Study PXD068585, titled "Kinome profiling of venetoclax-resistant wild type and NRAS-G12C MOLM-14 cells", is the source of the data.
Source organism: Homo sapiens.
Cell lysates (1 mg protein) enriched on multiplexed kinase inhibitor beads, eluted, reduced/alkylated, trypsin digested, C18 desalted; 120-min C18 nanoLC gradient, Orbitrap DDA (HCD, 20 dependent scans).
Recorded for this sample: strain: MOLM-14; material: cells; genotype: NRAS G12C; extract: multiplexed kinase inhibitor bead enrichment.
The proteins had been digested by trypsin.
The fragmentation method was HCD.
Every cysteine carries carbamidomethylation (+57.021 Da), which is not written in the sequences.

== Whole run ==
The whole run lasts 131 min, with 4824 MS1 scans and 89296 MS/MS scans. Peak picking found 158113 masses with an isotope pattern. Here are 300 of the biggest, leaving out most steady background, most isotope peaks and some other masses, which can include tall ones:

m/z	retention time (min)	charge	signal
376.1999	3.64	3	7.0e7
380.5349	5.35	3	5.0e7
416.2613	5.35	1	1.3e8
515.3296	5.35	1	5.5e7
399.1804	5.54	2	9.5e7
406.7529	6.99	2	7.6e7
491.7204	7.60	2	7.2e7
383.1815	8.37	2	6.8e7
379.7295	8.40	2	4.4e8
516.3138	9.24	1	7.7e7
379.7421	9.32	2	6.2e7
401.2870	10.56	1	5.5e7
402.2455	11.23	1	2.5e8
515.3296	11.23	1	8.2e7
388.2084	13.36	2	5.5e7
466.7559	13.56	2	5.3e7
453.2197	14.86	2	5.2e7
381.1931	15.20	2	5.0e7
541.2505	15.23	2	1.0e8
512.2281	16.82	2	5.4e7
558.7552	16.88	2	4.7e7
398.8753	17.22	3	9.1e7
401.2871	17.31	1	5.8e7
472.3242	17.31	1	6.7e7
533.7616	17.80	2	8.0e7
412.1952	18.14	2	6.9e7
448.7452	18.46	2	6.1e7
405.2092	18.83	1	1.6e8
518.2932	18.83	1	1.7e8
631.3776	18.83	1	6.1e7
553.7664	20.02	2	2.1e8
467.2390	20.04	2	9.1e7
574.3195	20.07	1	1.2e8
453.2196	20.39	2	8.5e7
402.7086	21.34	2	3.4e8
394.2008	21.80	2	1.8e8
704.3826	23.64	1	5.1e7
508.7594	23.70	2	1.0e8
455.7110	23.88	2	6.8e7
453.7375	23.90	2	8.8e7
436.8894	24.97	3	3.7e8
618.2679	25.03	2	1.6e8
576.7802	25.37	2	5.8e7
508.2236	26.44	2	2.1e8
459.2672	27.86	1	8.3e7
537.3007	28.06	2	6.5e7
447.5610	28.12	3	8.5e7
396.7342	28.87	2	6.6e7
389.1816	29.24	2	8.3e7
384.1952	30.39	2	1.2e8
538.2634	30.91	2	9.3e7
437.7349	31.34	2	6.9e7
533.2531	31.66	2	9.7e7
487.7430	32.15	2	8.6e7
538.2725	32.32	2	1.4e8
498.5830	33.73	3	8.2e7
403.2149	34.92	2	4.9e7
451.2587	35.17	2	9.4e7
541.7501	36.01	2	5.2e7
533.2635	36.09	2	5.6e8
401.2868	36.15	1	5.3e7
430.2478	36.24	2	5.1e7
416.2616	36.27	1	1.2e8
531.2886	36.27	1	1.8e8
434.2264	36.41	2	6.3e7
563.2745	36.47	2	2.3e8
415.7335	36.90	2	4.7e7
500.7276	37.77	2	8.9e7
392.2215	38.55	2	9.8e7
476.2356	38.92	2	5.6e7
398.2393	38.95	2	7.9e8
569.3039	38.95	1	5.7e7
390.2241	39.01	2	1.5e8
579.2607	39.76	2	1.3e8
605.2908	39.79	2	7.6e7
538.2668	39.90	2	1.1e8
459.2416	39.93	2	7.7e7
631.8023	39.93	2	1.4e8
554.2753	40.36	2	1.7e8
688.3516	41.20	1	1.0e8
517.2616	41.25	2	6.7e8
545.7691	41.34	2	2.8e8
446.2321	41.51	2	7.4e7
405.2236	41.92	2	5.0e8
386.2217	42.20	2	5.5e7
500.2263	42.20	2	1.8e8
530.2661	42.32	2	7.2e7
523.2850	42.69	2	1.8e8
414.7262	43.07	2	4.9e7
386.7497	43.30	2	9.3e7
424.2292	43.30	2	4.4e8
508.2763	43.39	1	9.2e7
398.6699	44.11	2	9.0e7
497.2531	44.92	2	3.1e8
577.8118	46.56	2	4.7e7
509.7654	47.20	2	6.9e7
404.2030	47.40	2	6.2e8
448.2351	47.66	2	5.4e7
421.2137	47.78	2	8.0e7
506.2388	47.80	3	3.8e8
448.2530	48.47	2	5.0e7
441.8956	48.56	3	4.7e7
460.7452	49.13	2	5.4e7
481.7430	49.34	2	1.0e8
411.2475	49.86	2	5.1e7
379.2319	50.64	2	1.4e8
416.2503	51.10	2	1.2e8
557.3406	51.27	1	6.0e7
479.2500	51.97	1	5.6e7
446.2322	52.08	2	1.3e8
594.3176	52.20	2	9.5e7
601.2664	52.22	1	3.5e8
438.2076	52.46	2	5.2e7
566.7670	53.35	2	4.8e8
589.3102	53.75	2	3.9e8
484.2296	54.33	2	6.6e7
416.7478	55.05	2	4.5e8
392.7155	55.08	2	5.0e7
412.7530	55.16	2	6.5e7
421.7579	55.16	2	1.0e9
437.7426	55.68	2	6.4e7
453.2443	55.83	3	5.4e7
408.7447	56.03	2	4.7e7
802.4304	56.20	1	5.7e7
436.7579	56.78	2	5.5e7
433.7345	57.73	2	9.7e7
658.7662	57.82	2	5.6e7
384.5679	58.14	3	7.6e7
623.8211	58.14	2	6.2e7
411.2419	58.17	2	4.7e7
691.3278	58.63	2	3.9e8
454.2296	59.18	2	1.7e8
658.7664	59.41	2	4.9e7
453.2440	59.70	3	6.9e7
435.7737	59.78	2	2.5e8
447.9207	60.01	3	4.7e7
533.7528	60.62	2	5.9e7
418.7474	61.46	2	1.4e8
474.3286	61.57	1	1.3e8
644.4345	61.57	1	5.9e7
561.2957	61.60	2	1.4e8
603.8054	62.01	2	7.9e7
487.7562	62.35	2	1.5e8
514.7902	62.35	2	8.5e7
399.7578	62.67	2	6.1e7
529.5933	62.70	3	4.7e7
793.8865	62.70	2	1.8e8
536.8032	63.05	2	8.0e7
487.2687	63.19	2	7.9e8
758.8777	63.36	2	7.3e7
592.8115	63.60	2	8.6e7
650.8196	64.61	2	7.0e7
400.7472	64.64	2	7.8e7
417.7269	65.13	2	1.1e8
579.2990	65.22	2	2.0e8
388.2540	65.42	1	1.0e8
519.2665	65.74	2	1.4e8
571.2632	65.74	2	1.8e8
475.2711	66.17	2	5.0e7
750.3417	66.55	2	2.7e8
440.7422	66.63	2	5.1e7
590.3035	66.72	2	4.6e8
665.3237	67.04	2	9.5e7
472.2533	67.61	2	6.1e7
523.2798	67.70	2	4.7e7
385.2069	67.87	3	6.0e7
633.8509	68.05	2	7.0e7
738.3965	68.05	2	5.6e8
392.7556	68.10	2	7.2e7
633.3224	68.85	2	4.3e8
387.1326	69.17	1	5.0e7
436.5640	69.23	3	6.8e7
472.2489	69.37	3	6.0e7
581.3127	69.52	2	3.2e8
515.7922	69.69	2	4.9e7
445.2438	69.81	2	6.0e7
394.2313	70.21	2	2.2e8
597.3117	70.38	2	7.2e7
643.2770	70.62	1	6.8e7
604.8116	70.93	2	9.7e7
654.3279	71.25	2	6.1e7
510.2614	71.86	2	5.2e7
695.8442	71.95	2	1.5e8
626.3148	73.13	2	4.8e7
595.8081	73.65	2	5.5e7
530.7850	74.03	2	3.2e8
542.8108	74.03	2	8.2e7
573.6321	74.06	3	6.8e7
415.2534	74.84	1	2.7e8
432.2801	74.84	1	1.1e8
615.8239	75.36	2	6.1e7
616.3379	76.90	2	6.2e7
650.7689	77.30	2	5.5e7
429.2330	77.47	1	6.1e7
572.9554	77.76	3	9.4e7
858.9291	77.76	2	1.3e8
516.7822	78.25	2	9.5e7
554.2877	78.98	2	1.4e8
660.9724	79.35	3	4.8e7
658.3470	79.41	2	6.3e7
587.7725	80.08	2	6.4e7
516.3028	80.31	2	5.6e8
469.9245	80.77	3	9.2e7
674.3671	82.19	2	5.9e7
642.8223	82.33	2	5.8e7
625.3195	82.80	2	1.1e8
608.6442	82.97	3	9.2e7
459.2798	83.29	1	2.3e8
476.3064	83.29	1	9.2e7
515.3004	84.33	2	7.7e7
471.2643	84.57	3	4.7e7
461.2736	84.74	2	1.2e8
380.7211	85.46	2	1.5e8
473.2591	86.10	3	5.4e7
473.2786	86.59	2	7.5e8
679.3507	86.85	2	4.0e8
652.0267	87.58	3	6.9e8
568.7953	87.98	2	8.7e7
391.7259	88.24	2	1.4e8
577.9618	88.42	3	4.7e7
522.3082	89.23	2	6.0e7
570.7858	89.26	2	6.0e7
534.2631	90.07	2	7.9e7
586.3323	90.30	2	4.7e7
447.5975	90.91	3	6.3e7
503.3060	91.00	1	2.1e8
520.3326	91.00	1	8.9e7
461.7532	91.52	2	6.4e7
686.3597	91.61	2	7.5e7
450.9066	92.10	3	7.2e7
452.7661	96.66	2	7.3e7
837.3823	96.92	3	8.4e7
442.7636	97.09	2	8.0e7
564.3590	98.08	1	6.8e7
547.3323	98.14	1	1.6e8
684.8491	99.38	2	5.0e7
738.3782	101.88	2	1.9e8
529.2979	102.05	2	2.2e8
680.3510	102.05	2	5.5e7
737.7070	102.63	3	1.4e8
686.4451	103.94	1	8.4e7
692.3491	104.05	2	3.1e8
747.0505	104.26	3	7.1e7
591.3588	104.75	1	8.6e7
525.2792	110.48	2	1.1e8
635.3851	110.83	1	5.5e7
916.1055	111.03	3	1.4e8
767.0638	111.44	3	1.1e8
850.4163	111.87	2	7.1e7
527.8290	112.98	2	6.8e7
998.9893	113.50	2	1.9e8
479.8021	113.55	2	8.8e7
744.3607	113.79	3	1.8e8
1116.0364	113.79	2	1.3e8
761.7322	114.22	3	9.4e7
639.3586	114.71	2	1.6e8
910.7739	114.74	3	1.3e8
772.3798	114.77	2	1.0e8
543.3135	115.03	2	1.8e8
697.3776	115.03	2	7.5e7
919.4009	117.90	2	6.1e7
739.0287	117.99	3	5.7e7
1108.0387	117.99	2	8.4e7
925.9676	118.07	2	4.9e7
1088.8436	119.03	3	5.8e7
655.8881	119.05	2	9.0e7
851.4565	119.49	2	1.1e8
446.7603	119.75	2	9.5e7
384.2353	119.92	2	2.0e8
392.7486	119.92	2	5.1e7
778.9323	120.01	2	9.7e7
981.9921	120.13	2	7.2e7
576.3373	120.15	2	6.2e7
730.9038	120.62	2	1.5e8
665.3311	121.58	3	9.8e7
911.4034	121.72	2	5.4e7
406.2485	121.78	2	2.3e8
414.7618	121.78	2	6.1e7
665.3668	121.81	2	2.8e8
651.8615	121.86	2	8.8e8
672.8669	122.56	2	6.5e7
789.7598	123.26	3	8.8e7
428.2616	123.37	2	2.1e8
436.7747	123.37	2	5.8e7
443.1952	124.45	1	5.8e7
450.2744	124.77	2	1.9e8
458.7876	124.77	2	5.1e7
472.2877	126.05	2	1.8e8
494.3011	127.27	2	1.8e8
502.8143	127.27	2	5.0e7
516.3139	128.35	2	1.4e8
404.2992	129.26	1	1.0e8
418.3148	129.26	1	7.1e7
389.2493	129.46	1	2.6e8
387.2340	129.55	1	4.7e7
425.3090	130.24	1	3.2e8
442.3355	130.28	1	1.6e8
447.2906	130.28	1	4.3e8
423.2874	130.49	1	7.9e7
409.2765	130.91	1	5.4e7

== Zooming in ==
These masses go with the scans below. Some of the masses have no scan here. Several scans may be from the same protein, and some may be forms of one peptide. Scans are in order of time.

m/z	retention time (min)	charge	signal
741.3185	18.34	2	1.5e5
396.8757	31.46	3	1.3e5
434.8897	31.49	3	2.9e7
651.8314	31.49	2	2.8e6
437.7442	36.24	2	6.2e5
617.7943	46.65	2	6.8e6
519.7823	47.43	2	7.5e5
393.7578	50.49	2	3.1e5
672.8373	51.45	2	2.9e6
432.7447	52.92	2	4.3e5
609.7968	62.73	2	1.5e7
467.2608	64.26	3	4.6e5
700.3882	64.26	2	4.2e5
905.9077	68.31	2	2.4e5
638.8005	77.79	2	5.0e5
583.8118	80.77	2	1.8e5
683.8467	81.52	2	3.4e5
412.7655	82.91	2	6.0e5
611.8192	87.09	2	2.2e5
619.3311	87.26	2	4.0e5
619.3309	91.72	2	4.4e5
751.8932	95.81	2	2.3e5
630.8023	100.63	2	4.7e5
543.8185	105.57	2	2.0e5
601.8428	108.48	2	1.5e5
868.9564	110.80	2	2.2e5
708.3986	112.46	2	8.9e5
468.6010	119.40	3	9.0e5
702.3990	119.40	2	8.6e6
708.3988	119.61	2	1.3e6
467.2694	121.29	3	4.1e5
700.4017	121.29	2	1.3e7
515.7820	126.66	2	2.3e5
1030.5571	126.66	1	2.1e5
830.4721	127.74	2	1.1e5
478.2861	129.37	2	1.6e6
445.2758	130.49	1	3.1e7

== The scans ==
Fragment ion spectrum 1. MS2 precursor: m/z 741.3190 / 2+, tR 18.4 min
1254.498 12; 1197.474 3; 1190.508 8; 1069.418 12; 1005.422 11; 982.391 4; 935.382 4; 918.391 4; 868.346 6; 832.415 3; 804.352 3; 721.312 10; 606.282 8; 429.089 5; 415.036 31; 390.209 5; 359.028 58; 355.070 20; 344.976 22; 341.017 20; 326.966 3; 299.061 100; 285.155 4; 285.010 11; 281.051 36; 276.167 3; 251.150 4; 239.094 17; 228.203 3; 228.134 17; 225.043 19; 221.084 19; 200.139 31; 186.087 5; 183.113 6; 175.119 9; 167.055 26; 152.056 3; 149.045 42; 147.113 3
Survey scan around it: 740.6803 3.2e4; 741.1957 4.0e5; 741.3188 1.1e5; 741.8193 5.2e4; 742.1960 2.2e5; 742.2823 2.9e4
Fragment ions:
y1 175.119
a2 200.139
b2 228.134
y2 276.167
b3 285.155
y3 390.209
y5 606.282
y6 721.312
y7-CH4SO 804.352
y7 868.346
y8-CH4SO 918.391
y8 982.391
y9-CH4SO 1005.422
y9 1069.418
y11-CH4SO 1190.508
y10 1197.474
y11 1254.498
Best hit: NLGQSNM(ox)DSENTR [confident]
Protein: Serine-protein kinase ATM (ATM, Q13315)

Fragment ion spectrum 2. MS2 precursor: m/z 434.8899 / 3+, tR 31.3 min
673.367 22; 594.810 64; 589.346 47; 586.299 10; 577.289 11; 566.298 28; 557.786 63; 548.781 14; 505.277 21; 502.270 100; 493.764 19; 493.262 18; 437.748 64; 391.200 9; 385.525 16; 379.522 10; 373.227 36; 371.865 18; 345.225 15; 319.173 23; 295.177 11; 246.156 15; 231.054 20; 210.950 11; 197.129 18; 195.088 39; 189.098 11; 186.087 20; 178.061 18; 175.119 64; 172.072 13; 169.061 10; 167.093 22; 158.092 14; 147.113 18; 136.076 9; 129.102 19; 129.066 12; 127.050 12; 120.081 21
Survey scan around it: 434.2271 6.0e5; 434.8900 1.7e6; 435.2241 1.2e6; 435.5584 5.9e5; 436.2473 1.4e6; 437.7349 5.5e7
Fragment ions:
imm. F 120.081
y1-NH3 158.092
b3 172.072
y1 175.119
internal GQ 186.087
y2 246.156
y5²⁺ 295.177
y3 345.225
y6²⁺ 373.227
y7²⁺ 437.748
y8-H2O²⁺ 493.262
y8-H2O²⁺ M+1 493.764
y8²⁺ 502.270
y9-NH3²⁺ 557.786
y9²⁺ 566.298
y10-NH3²⁺ 586.299
y5 589.346
y10²⁺ 594.810
Best hit: GGGQEERPFVAR [confident]
Protein: Ketosamine-3-kinase (FN3KRP, Q9HA64)

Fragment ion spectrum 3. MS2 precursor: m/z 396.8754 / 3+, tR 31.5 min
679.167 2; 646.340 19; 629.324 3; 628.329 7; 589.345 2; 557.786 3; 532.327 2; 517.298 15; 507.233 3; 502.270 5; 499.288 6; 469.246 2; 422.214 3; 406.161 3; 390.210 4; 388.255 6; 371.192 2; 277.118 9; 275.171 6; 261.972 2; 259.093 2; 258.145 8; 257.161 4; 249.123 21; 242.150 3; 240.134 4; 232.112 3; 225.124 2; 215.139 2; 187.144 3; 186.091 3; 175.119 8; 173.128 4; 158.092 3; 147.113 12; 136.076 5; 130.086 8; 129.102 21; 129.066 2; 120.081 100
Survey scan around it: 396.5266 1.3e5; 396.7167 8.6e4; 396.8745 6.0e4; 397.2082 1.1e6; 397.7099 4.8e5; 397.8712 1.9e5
Against scan 2, this peptide measures about 114.04 Da lighter. The two peak together, so the shorter may have broken off the longer in the ion source. Recurring here: that scan's y1, y5 and y8²⁺.
Fragment ions:
imm. F 120.081
a2 158.092
y1 175.119
y8²⁺ 502.270
y9-NH3²⁺ 557.786
y5 589.345
Best hit: GQEERPFVAR [possible]
Protein: Ketosamine-3-kinase (FN3KRP, Q9HA64), if the peptide is right

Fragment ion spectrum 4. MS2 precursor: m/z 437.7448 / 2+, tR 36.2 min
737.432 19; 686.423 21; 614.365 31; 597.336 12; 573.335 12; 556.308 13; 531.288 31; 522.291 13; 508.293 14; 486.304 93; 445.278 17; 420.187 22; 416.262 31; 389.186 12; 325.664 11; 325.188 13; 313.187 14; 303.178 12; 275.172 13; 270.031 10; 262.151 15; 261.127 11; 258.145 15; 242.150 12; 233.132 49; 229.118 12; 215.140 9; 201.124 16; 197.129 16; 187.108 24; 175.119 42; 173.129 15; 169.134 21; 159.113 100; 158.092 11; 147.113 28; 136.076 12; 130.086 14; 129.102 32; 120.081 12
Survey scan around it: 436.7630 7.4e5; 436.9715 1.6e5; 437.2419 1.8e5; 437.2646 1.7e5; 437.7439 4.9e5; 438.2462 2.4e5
Fragment ions:
y1-NH3 158.092
y1 175.119
b2-CH4SO 197.129
a2 233.132
b2 261.127
b3-CH4SO 325.188
b3 389.186
y4 486.304
y5-NH3 597.336
y5 614.365
Best hit: M(ox)LQPITR [probable]
Protein: Serine-protein kinase ATM (ATM, Q13315)

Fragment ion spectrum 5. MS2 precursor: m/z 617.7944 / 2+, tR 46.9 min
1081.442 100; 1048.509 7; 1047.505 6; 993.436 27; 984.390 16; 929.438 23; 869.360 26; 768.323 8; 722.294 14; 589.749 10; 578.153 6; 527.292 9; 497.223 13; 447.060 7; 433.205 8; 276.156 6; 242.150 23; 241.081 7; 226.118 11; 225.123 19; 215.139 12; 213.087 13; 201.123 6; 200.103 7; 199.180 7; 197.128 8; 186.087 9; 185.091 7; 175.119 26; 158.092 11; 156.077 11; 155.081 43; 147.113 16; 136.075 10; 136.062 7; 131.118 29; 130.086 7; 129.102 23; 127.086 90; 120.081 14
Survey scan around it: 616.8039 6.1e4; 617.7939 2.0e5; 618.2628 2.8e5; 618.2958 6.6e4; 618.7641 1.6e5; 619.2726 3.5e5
Fragment ions:
y1-H2O 129.102
y1-NH3 130.086
y1 147.113
b2-NH3 225.123
b2 242.150
y2 276.156
y8²⁺ 497.223
y6 768.323
y8-CH4SO 929.438
y8 993.436
Best hit: IQPQMDM(ox)VEK [possible] / IQPQM(ox)DMVEK [possible]
Too few site-determining ions to place the modification firmly.
Protein: Ketosamine-3-kinase (FN3KRP, Q9HA64)
Likely co-fragmented peptide: GPPDFSSDEER [z=2] - b2 155.081, y1 175.119, y3 433.205, y6 722.294, y7 869.360, y8 984.390, y9 1081.442

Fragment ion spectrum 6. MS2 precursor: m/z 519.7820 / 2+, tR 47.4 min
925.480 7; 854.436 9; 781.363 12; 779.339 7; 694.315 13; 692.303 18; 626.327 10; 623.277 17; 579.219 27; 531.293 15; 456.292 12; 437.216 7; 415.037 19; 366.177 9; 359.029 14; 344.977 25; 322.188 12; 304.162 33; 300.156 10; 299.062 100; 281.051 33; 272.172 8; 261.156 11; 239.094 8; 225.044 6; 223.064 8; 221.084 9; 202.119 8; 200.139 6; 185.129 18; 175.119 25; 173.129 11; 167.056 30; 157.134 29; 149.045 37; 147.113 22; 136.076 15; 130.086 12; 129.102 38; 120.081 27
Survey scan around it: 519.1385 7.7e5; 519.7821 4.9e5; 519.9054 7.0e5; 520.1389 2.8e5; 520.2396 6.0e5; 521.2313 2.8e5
Fragment ions:
y1-H2O 129.102
y1-NH3 130.086
y1 147.113
a2 157.134
b2 185.129
y2 261.156
b3 300.156
y5 626.327
y7 854.436
y8 925.480
Best hit: LADLHLDNK [confident]
Protein: Ketosamine-3-kinase (FN3KRP, Q9HA64)

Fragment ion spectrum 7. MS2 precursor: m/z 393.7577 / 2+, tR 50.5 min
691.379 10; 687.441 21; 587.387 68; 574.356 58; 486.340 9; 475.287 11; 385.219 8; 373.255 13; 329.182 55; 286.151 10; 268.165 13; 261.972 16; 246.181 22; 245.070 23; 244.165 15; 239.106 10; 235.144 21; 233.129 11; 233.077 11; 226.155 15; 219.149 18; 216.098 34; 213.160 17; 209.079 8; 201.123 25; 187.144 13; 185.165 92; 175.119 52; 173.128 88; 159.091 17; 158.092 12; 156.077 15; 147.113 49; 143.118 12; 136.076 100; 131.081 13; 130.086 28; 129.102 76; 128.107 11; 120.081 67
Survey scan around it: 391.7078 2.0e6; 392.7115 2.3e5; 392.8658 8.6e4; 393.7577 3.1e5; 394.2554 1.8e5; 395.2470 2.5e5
Fragment ions:
y1-H2O 129.102
y1-NH3 130.086
y1 147.113
a2 185.165
b2 213.160
y2 246.181
internal ITN 329.182
y5 574.356
y6 687.441
Best hit: VITNLVK [probable]
Protein: Ubiquitin-protein ligase E3C (UBE3C, Q15386)

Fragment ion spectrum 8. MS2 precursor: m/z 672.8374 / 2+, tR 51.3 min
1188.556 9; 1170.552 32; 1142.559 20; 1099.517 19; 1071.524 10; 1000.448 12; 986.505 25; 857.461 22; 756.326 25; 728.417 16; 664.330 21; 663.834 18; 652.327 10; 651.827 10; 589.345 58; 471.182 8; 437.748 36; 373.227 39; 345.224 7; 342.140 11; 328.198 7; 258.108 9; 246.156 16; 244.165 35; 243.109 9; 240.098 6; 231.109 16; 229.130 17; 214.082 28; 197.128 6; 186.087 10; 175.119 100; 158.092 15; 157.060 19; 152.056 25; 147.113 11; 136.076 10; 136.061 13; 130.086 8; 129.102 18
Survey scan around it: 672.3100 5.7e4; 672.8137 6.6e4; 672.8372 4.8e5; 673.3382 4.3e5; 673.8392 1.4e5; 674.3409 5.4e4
Compared with scan 2, the neutral mass is about 42.01 Da heavier. Recurring here: that scan's y1, y2, y3, y5, y6²⁺ and y7²⁺. Shifted by that mass: scan 2's b3 to 214.082.
Fragment ions:
b2 157.060
y1-NH3 158.092
y1 175.119
a3 186.087
b3 214.082
y2-NH3 229.130
internal QE-H2O 240.098
internal GGQ 243.109
y2 246.156
internal QE 258.108
y3-NH3 328.198
b4 342.140
y3 345.224
y6²⁺ 373.227
y7²⁺ 437.748
b5 471.182
y5 589.345
precursor-H2O²⁺ 663.834
precursor-H2O²⁺ M+1 664.330
y6-NH3 728.417
b7 756.326
y7-NH3 857.461
y8-NH3 986.505
b9 1000.448
a10 1071.524
b10 1099.517
a11 1142.559
b11 1170.552
Best hit: (ac)-GGGQEERPFVAR [probable]
Protein: Ketosamine-3-kinase (FN3KRP, Q9HA64)

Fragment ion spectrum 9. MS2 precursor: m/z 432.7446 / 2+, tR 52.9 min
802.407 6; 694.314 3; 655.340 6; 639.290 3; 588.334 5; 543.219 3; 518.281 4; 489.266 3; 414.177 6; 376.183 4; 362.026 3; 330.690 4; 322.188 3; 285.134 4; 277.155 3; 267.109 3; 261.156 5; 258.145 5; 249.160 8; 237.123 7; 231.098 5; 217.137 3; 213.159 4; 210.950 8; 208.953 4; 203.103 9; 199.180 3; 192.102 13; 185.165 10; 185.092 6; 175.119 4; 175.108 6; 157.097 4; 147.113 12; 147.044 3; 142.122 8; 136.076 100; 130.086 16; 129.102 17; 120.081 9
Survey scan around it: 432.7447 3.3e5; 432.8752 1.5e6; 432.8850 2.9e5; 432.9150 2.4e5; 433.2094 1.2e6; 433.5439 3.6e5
Fragment ions:
y1-H2O 129.102
y1-NH3 130.086
imm. Y 136.076
y1 147.113
internal LV-CO 185.165
internal LV 213.159
a2 249.160
y2 261.156
b2 277.155
y3 376.183
y4 489.266
y5 588.334
Best hit: YLVIDNK [confident]
Protein: Serine-protein kinase ATM (ATM, Q13315)

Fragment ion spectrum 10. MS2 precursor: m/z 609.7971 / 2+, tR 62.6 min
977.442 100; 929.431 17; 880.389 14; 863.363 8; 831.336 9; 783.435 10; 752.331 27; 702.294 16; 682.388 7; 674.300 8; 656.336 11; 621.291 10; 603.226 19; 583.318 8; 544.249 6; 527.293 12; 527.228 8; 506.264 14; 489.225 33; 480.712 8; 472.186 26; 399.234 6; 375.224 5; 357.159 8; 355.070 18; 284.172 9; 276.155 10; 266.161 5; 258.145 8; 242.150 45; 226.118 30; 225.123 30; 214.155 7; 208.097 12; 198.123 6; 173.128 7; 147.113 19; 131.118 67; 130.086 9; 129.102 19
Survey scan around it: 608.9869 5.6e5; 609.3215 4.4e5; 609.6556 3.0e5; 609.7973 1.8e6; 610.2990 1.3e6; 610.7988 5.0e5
Fragment ions:
y1-H2O 129.102
y1-NH3 130.086
y1 147.113
internal QP-CO 198.123
a2 214.155
b2-NH3 225.123
internal QP 226.118
b2 242.150
y2-H2O 258.145
y2 276.155
internal PQM 357.159
y3 375.224
internal PQMD 472.186
y8-NH3²⁺ 480.712
y8²⁺ 489.225
y4 506.264
y9-H2O²⁺ 544.249
internal PQMDM 603.226
y5 621.291
internal PQMDMV 702.294
y6 752.331
y7-NH3 863.363
y7 880.389
y8 977.442
Best hit: IQPQMDMVEK [confident]
Protein: Ketosamine-3-kinase (FN3KRP, Q9HA64)
Likely co-fragmented peptide: RELQEESGLTVDALHK [z=3] - y2 284.172, b3 399.234, b4 527.293, y5 583.318, b5 656.336, y6 682.388, y7 783.435, b8 929.431

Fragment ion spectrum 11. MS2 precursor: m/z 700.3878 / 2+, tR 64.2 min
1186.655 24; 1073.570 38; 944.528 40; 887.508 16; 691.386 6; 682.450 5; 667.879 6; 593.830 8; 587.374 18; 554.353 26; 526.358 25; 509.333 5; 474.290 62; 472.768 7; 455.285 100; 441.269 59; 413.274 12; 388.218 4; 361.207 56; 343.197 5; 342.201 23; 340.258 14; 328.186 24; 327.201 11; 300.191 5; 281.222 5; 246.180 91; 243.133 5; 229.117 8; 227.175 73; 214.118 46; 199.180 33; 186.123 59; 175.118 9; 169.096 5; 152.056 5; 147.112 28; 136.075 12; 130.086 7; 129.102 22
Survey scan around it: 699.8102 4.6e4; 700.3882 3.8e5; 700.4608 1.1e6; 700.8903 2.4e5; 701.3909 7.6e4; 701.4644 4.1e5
Fragment ions:
y1-H2O 129.102
y1-NH3 130.086
y1 147.112
a2 186.123
b2 214.118
b3 327.201
internal VIE 342.201
y4 388.218
y9²⁺ 472.768
y11²⁺ 593.830
y6 691.386
y8 887.508
y9 944.528
y10 1073.570
y11 1186.655
Best hit: NVIEGPVFRPGSK [confident]
Protein: Desmoglein-1 (DSG1, Q02413), a common contaminant

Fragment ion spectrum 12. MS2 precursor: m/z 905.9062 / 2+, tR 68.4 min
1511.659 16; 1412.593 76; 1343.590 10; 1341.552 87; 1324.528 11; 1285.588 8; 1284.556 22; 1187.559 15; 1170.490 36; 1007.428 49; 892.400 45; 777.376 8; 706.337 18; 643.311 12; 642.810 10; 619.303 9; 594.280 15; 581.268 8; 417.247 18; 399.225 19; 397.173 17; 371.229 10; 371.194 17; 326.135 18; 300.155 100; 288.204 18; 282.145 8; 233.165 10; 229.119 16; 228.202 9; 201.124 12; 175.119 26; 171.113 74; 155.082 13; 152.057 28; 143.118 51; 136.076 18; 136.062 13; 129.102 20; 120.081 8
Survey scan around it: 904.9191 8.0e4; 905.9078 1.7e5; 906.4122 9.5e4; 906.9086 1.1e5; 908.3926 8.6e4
Fragment ions:
imm. Y 136.076
a2 143.118
b2 171.113
y1 175.119
internal VE-CO 201.124
internal VE 229.119
b3-H2O 282.145
y2 288.204
b3 300.155
a4 371.229
b4 399.225
y3 417.247
y5 619.303
y6 706.337
y8 892.400
y9 1007.428
y10 1170.490
y12-NH3 1324.528
y12 1341.552
y13 1412.593
y14 1511.659
Best hit: AVEVAGNYDGESSDELR [confident]
Protein: Serine-protein kinase ATM (ATM, Q13315)

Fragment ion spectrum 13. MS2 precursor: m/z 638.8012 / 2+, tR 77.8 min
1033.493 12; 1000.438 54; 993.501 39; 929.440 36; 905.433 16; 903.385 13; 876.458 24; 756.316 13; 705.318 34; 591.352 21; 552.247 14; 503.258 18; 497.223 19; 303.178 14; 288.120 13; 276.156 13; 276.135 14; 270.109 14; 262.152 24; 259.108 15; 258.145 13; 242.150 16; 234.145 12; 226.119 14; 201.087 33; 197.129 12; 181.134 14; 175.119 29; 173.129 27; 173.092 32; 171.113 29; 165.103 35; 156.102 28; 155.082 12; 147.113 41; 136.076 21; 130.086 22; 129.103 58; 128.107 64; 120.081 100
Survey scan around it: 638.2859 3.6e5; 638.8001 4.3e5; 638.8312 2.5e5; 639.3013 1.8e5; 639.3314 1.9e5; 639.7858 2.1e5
Fragment ions:
a1 128.107
y1-H2O 129.103
y1-NH3 130.086
y1 147.113
b1 156.102
y2-H2O 258.145
y2 276.156
y8²⁺ 497.223
y9-H2O²⁺ 552.247
y8-CH4SO 929.440
Best hit: (ac)-IQPQM(ox)DMVEK [unlikely] / (ac)-IQPQMDM(ox)VEK [unlikely]
Too few site-determining ions to place the modification firmly.
Protein: Ketosamine-3-kinase (FN3KRP, Q9HA64), if the peptide is right

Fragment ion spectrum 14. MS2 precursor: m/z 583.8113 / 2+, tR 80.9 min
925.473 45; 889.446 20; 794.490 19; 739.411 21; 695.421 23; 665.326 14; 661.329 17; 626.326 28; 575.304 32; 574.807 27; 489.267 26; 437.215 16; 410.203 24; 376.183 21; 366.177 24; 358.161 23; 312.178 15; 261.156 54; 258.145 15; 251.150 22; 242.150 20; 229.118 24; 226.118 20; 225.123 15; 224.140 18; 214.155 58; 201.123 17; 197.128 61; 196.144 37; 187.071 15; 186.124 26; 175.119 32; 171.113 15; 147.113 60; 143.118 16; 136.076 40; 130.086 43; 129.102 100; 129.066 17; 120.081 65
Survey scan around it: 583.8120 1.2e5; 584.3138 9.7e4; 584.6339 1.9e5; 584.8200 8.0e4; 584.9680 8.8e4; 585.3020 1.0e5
Against scan 6, the neutral mass is about 128.06 Da heavier. The peaks in common include scan 6's y1, y2, y5 and y8.
Fragment ions:
y1-H2O 129.102
y1-NH3 130.086
y1 147.113
internal AD 187.071
internal DL-CO 201.123
a2 214.155
b2-H2O 224.140
b2-NH3 225.123
internal DL 229.118
b2 242.150
internal LH 251.150
y2 261.156
internal DLH 366.177
y3 376.183
b4-H2O 410.203
internal ADLH 437.215
y4 489.267
precursor-H2O²⁺ 574.807
precursor-NH3²⁺ 575.304
y5 626.326
b6-NH3 661.329
y6 739.411
b8-NH3 889.446
y8 925.473
Best hit: QLADLHLDNK [confident]
Protein: Ketosamine-3-kinase (FN3KRP, Q9HA64)

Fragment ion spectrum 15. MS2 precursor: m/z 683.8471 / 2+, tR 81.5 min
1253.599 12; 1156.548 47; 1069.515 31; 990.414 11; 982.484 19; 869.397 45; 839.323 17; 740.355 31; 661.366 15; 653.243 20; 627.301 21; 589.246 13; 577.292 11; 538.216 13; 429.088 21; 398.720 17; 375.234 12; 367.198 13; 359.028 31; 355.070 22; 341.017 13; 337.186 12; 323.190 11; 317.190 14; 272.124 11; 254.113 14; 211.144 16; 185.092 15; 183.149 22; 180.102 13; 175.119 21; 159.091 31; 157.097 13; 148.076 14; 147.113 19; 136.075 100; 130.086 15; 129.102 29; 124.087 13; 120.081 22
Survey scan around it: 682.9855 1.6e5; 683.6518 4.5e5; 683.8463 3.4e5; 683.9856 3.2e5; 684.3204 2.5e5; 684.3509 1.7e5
Fragment ions:
imm. Y 136.075
internal PS-CO 157.097
y1 175.119
a2 183.149
internal PS 185.092
b2 211.144
internal PSS-H2O 254.113
internal PSS 272.124
b4-H2O 367.198
y3 375.234
y5 577.292
y11²⁺ 627.301
y6 740.355
y7 869.397
y8 982.484
y9 1069.515
y10 1156.548
y11 1253.599
Best hit: LPSSIEYSDLSR [confident]
Protein: Ubiquitin-protein ligase E3C (UBE3C, Q15386)

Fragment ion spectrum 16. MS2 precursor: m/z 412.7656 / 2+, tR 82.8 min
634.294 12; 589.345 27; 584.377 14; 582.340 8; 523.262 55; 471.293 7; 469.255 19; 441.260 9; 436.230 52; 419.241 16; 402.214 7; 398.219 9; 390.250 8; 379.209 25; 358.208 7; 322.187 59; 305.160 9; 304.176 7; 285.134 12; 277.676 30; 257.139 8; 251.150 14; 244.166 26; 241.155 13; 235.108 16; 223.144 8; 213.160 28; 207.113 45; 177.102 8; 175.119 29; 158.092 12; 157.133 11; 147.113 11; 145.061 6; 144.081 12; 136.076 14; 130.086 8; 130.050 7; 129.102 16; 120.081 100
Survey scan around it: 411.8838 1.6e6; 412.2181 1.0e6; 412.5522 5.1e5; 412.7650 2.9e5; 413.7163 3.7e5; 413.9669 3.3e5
Fragment ions: none made
Best hit: unassigned

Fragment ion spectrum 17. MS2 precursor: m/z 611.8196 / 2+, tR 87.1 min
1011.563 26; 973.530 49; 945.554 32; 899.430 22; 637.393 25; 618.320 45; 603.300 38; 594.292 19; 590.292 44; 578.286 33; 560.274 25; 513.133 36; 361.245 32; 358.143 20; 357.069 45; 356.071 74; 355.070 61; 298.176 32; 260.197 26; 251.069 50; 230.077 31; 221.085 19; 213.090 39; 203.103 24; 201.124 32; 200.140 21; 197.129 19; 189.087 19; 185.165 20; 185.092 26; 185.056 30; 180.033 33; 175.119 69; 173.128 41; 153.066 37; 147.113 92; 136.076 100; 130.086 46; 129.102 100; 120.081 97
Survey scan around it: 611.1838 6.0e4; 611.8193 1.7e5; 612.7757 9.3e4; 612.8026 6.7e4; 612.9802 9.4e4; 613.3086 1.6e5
Fragment ions:
y1-H2O 129.102
y1-NH3 130.086
imm. Y 136.076
y1 147.113
b2 230.077
y2 260.197
y3 361.245
precursor-NH3²⁺ 603.300
y5 637.393
Best hit: DNENLYITIK [confident]
Protein: Serine-protein kinase ATM (ATM, Q13315)

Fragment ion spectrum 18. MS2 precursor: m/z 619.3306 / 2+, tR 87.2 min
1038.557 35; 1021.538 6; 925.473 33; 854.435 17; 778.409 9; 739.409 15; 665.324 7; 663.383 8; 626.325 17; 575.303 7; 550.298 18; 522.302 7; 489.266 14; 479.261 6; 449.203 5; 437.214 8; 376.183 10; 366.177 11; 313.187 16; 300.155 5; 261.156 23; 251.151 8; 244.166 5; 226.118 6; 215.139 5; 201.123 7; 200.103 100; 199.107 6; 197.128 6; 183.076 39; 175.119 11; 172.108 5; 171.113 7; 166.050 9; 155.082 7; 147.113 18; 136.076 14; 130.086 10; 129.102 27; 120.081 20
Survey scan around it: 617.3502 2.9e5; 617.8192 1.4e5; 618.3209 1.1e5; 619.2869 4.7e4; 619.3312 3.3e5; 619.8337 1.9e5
Against scan 14, this peptide measures about 71.04 Da heavier. Recurring here: that scan's y1, y2, y3, y4, y5, y6 and y8. Moved by the same mass: scan 14's b2 to 313.187 (b3 here).
Fragment ions:
y1-H2O 129.102
y1-NH3 130.086
y1 147.113
a2 172.108
b2-NH3 183.076
b2 200.103
internal LH 251.151
y2 261.156
internal LAD 300.155
b3 313.187
internal DLH 366.177
y3 376.183
internal ADLH 437.214
internal DLHL 479.261
y4 489.266
y10-NH3²⁺ 575.303
y5 626.325
y6 739.409
y7 854.435
y8 925.473
y9-NH3 1021.538
y9 1038.557
Best hit: AQLADLHLDNK [confident]
Protein: Ketosamine-3-kinase (FN3KRP, Q9HA64)

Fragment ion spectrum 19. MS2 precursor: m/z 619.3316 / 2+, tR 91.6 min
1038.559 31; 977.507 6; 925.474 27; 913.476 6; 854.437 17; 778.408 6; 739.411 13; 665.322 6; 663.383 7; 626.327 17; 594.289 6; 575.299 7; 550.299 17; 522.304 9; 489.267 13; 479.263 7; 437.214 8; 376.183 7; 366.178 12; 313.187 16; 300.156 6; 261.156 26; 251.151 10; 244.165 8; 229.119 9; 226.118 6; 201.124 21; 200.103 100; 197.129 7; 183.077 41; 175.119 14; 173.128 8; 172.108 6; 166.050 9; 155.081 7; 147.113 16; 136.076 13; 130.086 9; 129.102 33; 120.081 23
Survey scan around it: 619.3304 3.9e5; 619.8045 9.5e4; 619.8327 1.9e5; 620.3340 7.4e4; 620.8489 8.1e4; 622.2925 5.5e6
The same precursor as scan 18, but 4 min later. Recurring here: that scan's y2, y3, y4, y5, y6, y7, y8 and y9.
Fragment ions:
y1-H2O 129.102
y1-NH3 130.086
y1 147.113
a2 172.108
b2-NH3 183.077
b2 200.103
internal DL-CO 201.124
internal DL 229.119
internal LH 251.151
y2 261.156
internal LAD 300.156
b3 313.187
internal DLH 366.178
y3 376.183
internal ADLH 437.214
internal DLHL 479.263
y4 489.267
y10-NH3²⁺ 575.299
y5 626.327
y6 739.411
y7 854.437
y8 925.474
b9 977.507
y9 1038.559
Best hit: AQLADLHLDNK [confident]
Protein: Ketosamine-3-kinase (FN3KRP, Q9HA64)

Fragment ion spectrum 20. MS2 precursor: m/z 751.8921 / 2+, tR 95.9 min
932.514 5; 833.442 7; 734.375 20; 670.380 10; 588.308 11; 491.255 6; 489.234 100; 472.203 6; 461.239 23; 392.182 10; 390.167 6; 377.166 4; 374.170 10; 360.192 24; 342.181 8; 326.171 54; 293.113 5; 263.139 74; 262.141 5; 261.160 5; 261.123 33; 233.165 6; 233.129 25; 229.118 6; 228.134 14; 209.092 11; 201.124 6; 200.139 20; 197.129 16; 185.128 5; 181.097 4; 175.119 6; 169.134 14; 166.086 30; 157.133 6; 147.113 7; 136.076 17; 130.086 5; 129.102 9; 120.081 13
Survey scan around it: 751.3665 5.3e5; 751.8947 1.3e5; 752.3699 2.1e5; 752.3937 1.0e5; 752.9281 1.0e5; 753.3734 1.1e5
Fragment ions:
y1-H2O 129.102
y1-NH3 130.086
y1 147.113
a2 200.139
b2 228.134
b4 472.203
y6-CH4SO 670.380
y6 734.375
y7 833.442
y8 932.514
Best hit: NLEDVVVPTM(ox)EIK [probable]
Protein: Serine-protein kinase ATM (ATM, Q13315)

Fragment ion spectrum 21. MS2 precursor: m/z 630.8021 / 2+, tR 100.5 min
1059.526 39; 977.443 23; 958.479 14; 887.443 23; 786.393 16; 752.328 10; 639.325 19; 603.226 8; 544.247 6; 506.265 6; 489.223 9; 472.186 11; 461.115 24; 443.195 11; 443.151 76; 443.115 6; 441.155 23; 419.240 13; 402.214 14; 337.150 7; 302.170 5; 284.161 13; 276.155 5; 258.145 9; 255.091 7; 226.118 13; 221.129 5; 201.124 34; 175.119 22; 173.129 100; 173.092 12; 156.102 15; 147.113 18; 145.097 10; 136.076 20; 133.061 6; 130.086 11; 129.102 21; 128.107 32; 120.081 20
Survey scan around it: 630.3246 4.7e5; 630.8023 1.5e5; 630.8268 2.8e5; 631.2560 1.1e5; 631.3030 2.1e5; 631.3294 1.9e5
Relative to scan 10, the neutral mass is about 42.01 Da heavier. Shared peaks include that scan's y1, y2, y4, y6, y8 and y8²⁺. Shifted by that mass: that scan's b2 to 284.161.
Fragment ions:
a1 128.107
y1-H2O 129.102
y1-NH3 130.086
y1 147.113
b1 156.102
y2-H2O 258.145
y2 276.155
b2 284.161
internal PQMD 472.186
y8²⁺ 489.223
y4 506.265
y9-H2O²⁺ 544.247
internal PQMDM 603.226
y6 752.328
y8 977.443
Best hit: (ac)-IQPQMDMVEK [probable]
Protein: Ketosamine-3-kinase (FN3KRP, Q9HA64)

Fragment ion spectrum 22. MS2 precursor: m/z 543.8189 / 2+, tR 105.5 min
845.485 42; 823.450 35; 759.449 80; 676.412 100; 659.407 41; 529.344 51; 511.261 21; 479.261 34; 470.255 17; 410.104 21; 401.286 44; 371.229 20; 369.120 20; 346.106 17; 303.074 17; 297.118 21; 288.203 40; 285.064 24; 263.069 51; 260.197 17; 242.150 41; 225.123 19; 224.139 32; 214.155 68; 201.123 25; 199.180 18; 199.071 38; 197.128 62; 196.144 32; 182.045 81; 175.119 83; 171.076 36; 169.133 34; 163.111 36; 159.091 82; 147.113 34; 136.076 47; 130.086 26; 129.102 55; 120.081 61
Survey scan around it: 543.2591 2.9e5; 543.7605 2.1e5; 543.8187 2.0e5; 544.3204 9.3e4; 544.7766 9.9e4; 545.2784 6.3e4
Fragment ions:
y1-H2O 129.102
y1-NH3 130.086
y1 147.113
imm. W 159.091
a2 214.155
b2-H2O 224.139
b2-NH3 225.123
b2 242.150
y2 260.197
y3-NH3 371.229
y6 659.407
y7 845.485
Best hit: QLWSALQLK [confident]
Protein: Ketosamine-3-kinase (FN3KRP, Q9HA64)

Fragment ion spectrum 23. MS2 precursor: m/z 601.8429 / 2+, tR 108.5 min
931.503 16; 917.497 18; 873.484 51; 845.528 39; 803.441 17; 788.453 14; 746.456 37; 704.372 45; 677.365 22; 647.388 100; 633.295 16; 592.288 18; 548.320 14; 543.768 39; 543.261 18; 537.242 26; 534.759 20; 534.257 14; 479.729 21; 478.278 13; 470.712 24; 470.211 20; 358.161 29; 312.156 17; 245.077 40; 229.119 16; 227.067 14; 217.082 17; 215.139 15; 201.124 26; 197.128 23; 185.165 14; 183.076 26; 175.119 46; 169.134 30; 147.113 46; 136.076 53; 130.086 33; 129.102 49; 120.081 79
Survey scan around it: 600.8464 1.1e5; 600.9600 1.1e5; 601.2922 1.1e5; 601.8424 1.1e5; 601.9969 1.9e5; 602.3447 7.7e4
Fragment ions:
imm. Y 136.076
y1 175.119
a2 217.082
b2-H2O 227.067
b2 245.077
b3 358.161
y5 647.388
y6 746.456
y7 845.528
Best hit: EDIVVPVYLR [confident]
Protein: Ubiquitin carboxyl-terminal hydrolase 11 (USP11, P51784)

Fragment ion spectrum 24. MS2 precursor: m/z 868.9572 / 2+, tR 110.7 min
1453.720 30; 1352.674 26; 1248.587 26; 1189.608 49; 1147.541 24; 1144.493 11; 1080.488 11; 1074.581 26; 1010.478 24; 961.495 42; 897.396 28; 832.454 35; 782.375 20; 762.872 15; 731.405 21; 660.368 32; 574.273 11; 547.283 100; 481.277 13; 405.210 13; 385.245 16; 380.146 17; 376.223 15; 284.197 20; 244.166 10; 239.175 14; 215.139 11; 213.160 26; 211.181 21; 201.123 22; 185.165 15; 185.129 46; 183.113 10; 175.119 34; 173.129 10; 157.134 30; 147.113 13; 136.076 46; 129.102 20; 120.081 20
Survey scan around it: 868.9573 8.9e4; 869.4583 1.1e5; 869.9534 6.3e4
Fragment ions:
imm. Y 136.076
a2 157.134
internal VT-CO 173.129
y1 175.119
internal VT-H2O 183.113
b2 185.129
internal LV-CO 185.165
internal VT 201.123
internal LV 213.160
b3 284.197
internal TYD 380.146
b4 385.245
y5 547.283
y6 660.368
y7 731.405
y8 832.454
y9 961.495
y10 1074.581
y11 1189.608
y12 1352.674
y13 1453.720
Best hit: ALVTYDLETAIPSSTR [confident]
Protein: Serine-protein kinase ATM (ATM, Q13315)

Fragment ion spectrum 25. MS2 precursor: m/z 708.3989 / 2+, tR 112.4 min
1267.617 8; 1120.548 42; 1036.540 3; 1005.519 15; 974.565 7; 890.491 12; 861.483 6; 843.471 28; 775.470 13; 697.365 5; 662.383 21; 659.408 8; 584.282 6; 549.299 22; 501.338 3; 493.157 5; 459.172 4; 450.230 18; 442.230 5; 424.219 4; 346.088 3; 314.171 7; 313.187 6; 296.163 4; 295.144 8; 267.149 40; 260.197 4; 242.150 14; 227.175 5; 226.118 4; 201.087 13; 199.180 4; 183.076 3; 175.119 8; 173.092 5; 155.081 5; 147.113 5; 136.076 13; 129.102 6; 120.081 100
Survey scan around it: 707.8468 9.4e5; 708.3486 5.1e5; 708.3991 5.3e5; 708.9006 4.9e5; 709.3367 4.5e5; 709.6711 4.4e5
Compared with scan 22, the neutral mass is about 329.16 Da heavier. Shared peaks include scan 22's y1, y2 and y6.
Fragment ions:
y1-H2O 129.102
y1 147.113
a2 173.092
b2-H2O 183.076
b2 201.087
y2 260.197
b3-H2O 296.163
internal ALQ 313.187
b3 314.171
b4-H2O 424.219
b4 442.230
y4 501.338
y6 659.408
y7-H2O 843.471
y7 861.483
y8 974.565
Best hit: EALQLW(ox)SALQLK [probable]
Protein: Ketosamine-3-kinase (FN3KRP, Q9HA64)

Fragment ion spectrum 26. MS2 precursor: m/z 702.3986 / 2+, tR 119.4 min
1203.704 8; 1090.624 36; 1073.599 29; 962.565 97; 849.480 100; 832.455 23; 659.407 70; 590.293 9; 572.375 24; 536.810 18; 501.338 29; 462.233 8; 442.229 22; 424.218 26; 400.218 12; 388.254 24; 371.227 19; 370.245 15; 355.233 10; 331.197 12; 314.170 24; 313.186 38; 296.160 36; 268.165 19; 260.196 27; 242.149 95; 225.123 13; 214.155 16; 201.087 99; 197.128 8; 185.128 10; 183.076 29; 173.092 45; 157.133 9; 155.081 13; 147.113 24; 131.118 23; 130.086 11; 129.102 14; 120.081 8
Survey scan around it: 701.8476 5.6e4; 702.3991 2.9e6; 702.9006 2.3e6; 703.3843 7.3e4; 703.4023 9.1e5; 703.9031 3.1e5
Relative to scan 25, the neutral mass is about 12.00 Da lighter. Recurring here: that scan's b2, b3, b4, y1, y2, y4 and y6. Moved by the same mass: scan 25's y7 to 849.480, y8 to 962.565.
Fragment ions:
y1-H2O 129.102
y1-NH3 130.086
y1 147.113
internal AL-CO 157.133
a2 173.092
b2-H2O 183.076
internal AL 185.128
b2 201.087
internal LQ-CO 214.155
internal LQ 242.149
y2 260.196
b3-H2O 296.160
internal ALQ 313.186
b3 314.170
internal LQL 355.233
y3-H2O 370.245
y3-NH3 371.227
y3 388.254
internal SALQ 400.218
b4-H2O 424.218
b4 442.229
internal LW(kyn)SA 462.233
y4 501.338
y9-H2O²⁺ 536.810
y5 572.375
y6 659.407
y7-NH3 832.455
y7 849.480
y8 962.565
y9-NH3 1073.599
y9 1090.624
y10 1203.704
Best hit: EALQLW(kyn)SALQLK [probable]
Protein: Ketosamine-3-kinase (FN3KRP, Q9HA64)

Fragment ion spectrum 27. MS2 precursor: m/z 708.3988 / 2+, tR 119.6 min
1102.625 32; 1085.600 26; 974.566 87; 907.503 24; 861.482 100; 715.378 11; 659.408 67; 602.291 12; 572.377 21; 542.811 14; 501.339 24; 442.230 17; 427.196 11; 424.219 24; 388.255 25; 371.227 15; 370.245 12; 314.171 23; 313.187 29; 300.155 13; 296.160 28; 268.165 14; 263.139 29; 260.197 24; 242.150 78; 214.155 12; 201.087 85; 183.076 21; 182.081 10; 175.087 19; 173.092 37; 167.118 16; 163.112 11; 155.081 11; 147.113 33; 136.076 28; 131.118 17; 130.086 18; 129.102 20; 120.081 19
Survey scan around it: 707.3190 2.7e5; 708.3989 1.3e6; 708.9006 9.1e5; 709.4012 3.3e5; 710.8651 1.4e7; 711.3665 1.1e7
The same precursor as scan 25, but 7 min later. Shared peaks include scan 25's b3, b4, y1, y2, y4, y6, y7 and y8.
Fragment ions:
y1-H2O 129.102
y1-NH3 130.086
y1 147.113
a2 173.092
b2-H2O 183.076
b2 201.087
internal LQ-CO 214.155
internal LQ 242.150
y2 260.197
b3-H2O 296.160
internal ALQ 313.187
b3 314.171
y3-H2O 370.245
y3-NH3 371.227
y3 388.255
b4-H2O 424.219
b4 442.230
y4 501.339
y9-H2O²⁺ 542.811
y5 572.377
y6 659.408
y7 861.482
y8 974.566
y9-NH3 1085.600
y9 1102.625
Best hit: EALQLW(ox)SALQLK [probable]
Protein: Ketosamine-3-kinase (FN3KRP, Q9HA64)

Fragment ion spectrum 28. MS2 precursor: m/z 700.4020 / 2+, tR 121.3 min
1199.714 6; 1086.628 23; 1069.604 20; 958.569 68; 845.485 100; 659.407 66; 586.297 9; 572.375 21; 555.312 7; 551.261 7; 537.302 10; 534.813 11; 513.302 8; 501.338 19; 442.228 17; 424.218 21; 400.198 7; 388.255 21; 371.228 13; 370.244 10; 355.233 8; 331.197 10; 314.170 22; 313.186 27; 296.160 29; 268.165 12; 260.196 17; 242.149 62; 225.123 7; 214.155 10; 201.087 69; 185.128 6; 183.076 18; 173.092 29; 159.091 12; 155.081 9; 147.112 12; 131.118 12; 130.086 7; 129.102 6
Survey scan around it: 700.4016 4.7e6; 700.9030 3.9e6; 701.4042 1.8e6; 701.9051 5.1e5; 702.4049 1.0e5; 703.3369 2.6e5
Relative to scan 26, this peptide measures about 3.99 Da lighter. Shared peaks include that scan's b3, b4, y1, y2, y3, y4, y5 and y6. Shifted by that mass: that scan's y7 to 845.485, y8 to 958.569, y9 to 1086.628, y10 to 1199.714.
Fragment ions:
y1-H2O 129.102
y1-NH3 130.086
y1 147.112
imm. W 159.091
a2 173.092
b2-H2O 183.076
internal AL 185.128
b2 201.087
internal LQ-CO 214.155
internal LQ 242.149
y2 260.196
b3-H2O 296.160
internal ALQ 313.186
b3 314.170
internal LQL 355.233
y3-H2O 370.244
y3-NH3 371.228
y3 388.255
b4-H2O 424.218
b4 442.228
y4 501.338
y9-H2O²⁺ 534.813
b5-H2O 537.302
b5 555.312
y5 572.375
y6 659.407
y7 845.485
y8 958.569
y9-NH3 1069.604
y9 1086.628
y10 1199.714
Best hit: EALQLWSALQLK [confident]
Protein: Ketosamine-3-kinase (FN3KRP, Q9HA64)

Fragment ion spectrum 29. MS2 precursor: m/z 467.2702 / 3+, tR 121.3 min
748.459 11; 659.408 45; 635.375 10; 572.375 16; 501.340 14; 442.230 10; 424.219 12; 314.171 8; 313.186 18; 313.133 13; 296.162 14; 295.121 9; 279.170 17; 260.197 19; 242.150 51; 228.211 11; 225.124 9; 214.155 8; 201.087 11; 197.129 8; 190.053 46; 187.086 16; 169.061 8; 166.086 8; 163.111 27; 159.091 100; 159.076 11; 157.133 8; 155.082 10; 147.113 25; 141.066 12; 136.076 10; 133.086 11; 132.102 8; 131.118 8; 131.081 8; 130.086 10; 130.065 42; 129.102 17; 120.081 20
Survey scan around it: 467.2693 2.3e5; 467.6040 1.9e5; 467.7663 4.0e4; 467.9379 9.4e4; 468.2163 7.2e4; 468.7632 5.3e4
The same neutral mass as scan 28, at another charge and at about the same time. Shared peaks include scan 28's b2, b3, b4, y1, y2, y4, y5 and y6.
Fragment ions:
y1-H2O 129.102
y1-NH3 130.086
y1 147.113
imm. W 159.091
b2 201.087
y2 260.197
b3-H2O 296.162
internal ALQ 313.186
b3 314.171
b4-H2O 424.219
b4 442.230
y4 501.340
y5 572.375
y6 659.408
Best hit: EALQLWSALQLK [confident]
Protein: Ketosamine-3-kinase (FN3KRP, Q9HA64)

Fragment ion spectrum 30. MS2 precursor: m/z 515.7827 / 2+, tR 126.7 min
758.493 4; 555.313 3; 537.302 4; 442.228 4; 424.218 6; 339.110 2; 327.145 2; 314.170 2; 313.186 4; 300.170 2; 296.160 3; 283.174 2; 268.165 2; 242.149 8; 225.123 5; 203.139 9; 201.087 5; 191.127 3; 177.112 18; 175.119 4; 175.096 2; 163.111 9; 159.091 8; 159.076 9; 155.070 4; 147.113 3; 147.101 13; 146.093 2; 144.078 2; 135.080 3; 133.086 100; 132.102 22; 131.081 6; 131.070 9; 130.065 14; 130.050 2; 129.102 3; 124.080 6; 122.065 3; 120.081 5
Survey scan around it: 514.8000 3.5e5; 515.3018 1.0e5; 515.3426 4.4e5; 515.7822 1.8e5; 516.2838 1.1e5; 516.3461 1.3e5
Against scan 29, the neutral mass is about 369.24 Da lighter. Recurring here: that scan's b2, b3 and b4. Shifted by that mass: that scan's y4 to 132.102 (y1 here), y5 to 203.139 (y2 here).
Fragment ions:
y1 132.102
imm. W 159.091
b2 201.087
y2 203.139
b3-H2O 296.160
internal ALQ 313.186
b3 314.170
b4-H2O 424.218
b4 442.228
b5-H2O 537.302
b5 555.313
Best hit: EALQLWSAL [confident]
Protein: Ketosamine-3-kinase (FN3KRP, Q9HA64)

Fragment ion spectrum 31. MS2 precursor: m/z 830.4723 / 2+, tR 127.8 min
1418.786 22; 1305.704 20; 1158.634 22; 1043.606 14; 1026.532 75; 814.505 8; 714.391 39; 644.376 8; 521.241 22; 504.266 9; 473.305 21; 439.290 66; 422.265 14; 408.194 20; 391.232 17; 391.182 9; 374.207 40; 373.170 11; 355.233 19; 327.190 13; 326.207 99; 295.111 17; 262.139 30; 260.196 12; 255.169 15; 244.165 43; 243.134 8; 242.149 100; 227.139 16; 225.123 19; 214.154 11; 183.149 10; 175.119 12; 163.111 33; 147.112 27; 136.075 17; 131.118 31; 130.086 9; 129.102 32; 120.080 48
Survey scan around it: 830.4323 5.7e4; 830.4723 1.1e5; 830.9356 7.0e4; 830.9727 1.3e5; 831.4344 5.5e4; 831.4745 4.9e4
Fragment ions:
imm. F 120.080
y1-H2O 129.102
y1-NH3 130.086
y1 147.112
a2 214.154
b2-NH3 225.123
b2 242.149
y2 260.196
b3 355.233
y4 473.305
y7 814.505
y9 1043.606
y10 1158.634
y11 1305.704
y12 1418.786
Best hit: IQLFDTQDLINVLK [confident]
Protein: FAST kinase domain-containing protein 5, mitochondrial (FASTKD5, Q7L8L6)

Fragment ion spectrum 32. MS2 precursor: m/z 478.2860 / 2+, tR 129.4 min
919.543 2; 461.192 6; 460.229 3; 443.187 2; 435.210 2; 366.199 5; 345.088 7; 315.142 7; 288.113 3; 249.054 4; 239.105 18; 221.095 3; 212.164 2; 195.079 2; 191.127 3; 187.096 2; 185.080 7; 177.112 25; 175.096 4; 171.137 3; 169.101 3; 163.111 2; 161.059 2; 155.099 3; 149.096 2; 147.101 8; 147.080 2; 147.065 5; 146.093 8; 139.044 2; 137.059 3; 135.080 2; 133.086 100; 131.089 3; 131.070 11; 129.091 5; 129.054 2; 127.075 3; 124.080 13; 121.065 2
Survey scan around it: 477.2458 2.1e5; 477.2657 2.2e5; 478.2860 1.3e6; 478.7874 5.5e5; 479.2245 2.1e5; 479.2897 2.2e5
Fragment ions: none made
Best hit: unknown

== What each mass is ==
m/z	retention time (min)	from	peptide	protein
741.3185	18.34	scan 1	NLGQSNM(ox)DSENTR	ATM
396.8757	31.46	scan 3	GQEERPFVAR (uncertain)	FN3KRP, if the peptide is right
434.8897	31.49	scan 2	GGGQEERPFVAR	FN3KRP
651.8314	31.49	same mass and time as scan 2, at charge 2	GGGQEERPFVAR	FN3KRP
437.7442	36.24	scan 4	M(ox)LQPITR	ATM
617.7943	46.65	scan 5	IQPQMDM(ox)VEK (site uncertain)	FN3KRP
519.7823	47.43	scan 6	LADLHLDNK	FN3KRP
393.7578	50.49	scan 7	VITNLVK	UBE3C
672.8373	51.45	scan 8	(ac)-GGGQEERPFVAR	FN3KRP
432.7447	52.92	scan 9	YLVIDNK	ATM
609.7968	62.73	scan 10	IQPQMDMVEK	FN3KRP
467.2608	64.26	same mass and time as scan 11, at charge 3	NVIEGPVFRPGSK	DSG1, a contaminant
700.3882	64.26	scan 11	NVIEGPVFRPGSK	DSG1, a contaminant
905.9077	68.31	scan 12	AVEVAGNYDGESSDELR	ATM
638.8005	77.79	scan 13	(ac)-IQPQM(ox)DMVEK (only a guess)	FN3KRP, if the peptide is right
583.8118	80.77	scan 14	QLADLHLDNK	FN3KRP
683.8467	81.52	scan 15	LPSSIEYSDLSR	UBE3C
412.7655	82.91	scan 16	no label	-
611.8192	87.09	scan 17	DNENLYITIK	ATM
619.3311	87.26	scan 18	AQLADLHLDNK	FN3KRP
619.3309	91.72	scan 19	AQLADLHLDNK	FN3KRP
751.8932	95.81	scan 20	NLEDVVVPTM(ox)EIK	ATM
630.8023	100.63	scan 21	(ac)-IQPQMDMVEK	FN3KRP
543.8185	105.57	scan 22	QLWSALQLK	FN3KRP
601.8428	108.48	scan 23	EDIVVPVYLR	USP11
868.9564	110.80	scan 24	ALVTYDLETAIPSSTR	ATM
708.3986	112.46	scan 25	EALQLW(ox)SALQLK	FN3KRP
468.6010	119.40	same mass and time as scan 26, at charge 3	EALQLW(kyn)SALQLK	FN3KRP
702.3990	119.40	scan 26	EALQLW(kyn)SALQLK	FN3KRP
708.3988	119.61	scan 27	EALQLW(ox)SALQLK	FN3KRP
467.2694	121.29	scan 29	EALQLWSALQLK	FN3KRP
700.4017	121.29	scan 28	EALQLWSALQLK	FN3KRP
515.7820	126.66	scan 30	EALQLWSAL	FN3KRP
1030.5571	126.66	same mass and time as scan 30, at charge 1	EALQLWSAL	FN3KRP
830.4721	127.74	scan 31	IQLFDTQDLINVLK	FASTKD5
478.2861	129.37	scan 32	no label	-
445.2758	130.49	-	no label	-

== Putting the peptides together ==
- Scans 1, 4, 9, 12, 17, 20 and 24: 7 peptides of Serine-protein kinase ATM (ATM, Q13315). These scans cover residues 1000-1012, 1544-1560, 2026-2032, 2045-2060, 2364-2380 and 2658-2670 of its 3056 residues.
- Scans 2, 5, 6, 8, 10, 14, 18, 19, 21, 22, 25, 26, 27, 28, 29 and 30: 8 peptides of Ketosamine-3-kinase (FN3KRP, Q9HA64). These scans cover residues 105-115, 131-142, 173-182 and 188-199 of its 309 residues. Scans 3 and 13 may belong here too.
- Scans 7 and 15: 2 peptides of Ubiquitin-protein ligase E3C (UBE3C, Q15386). These scans cover residues 219-230 and 604-610 of its 1083 residues.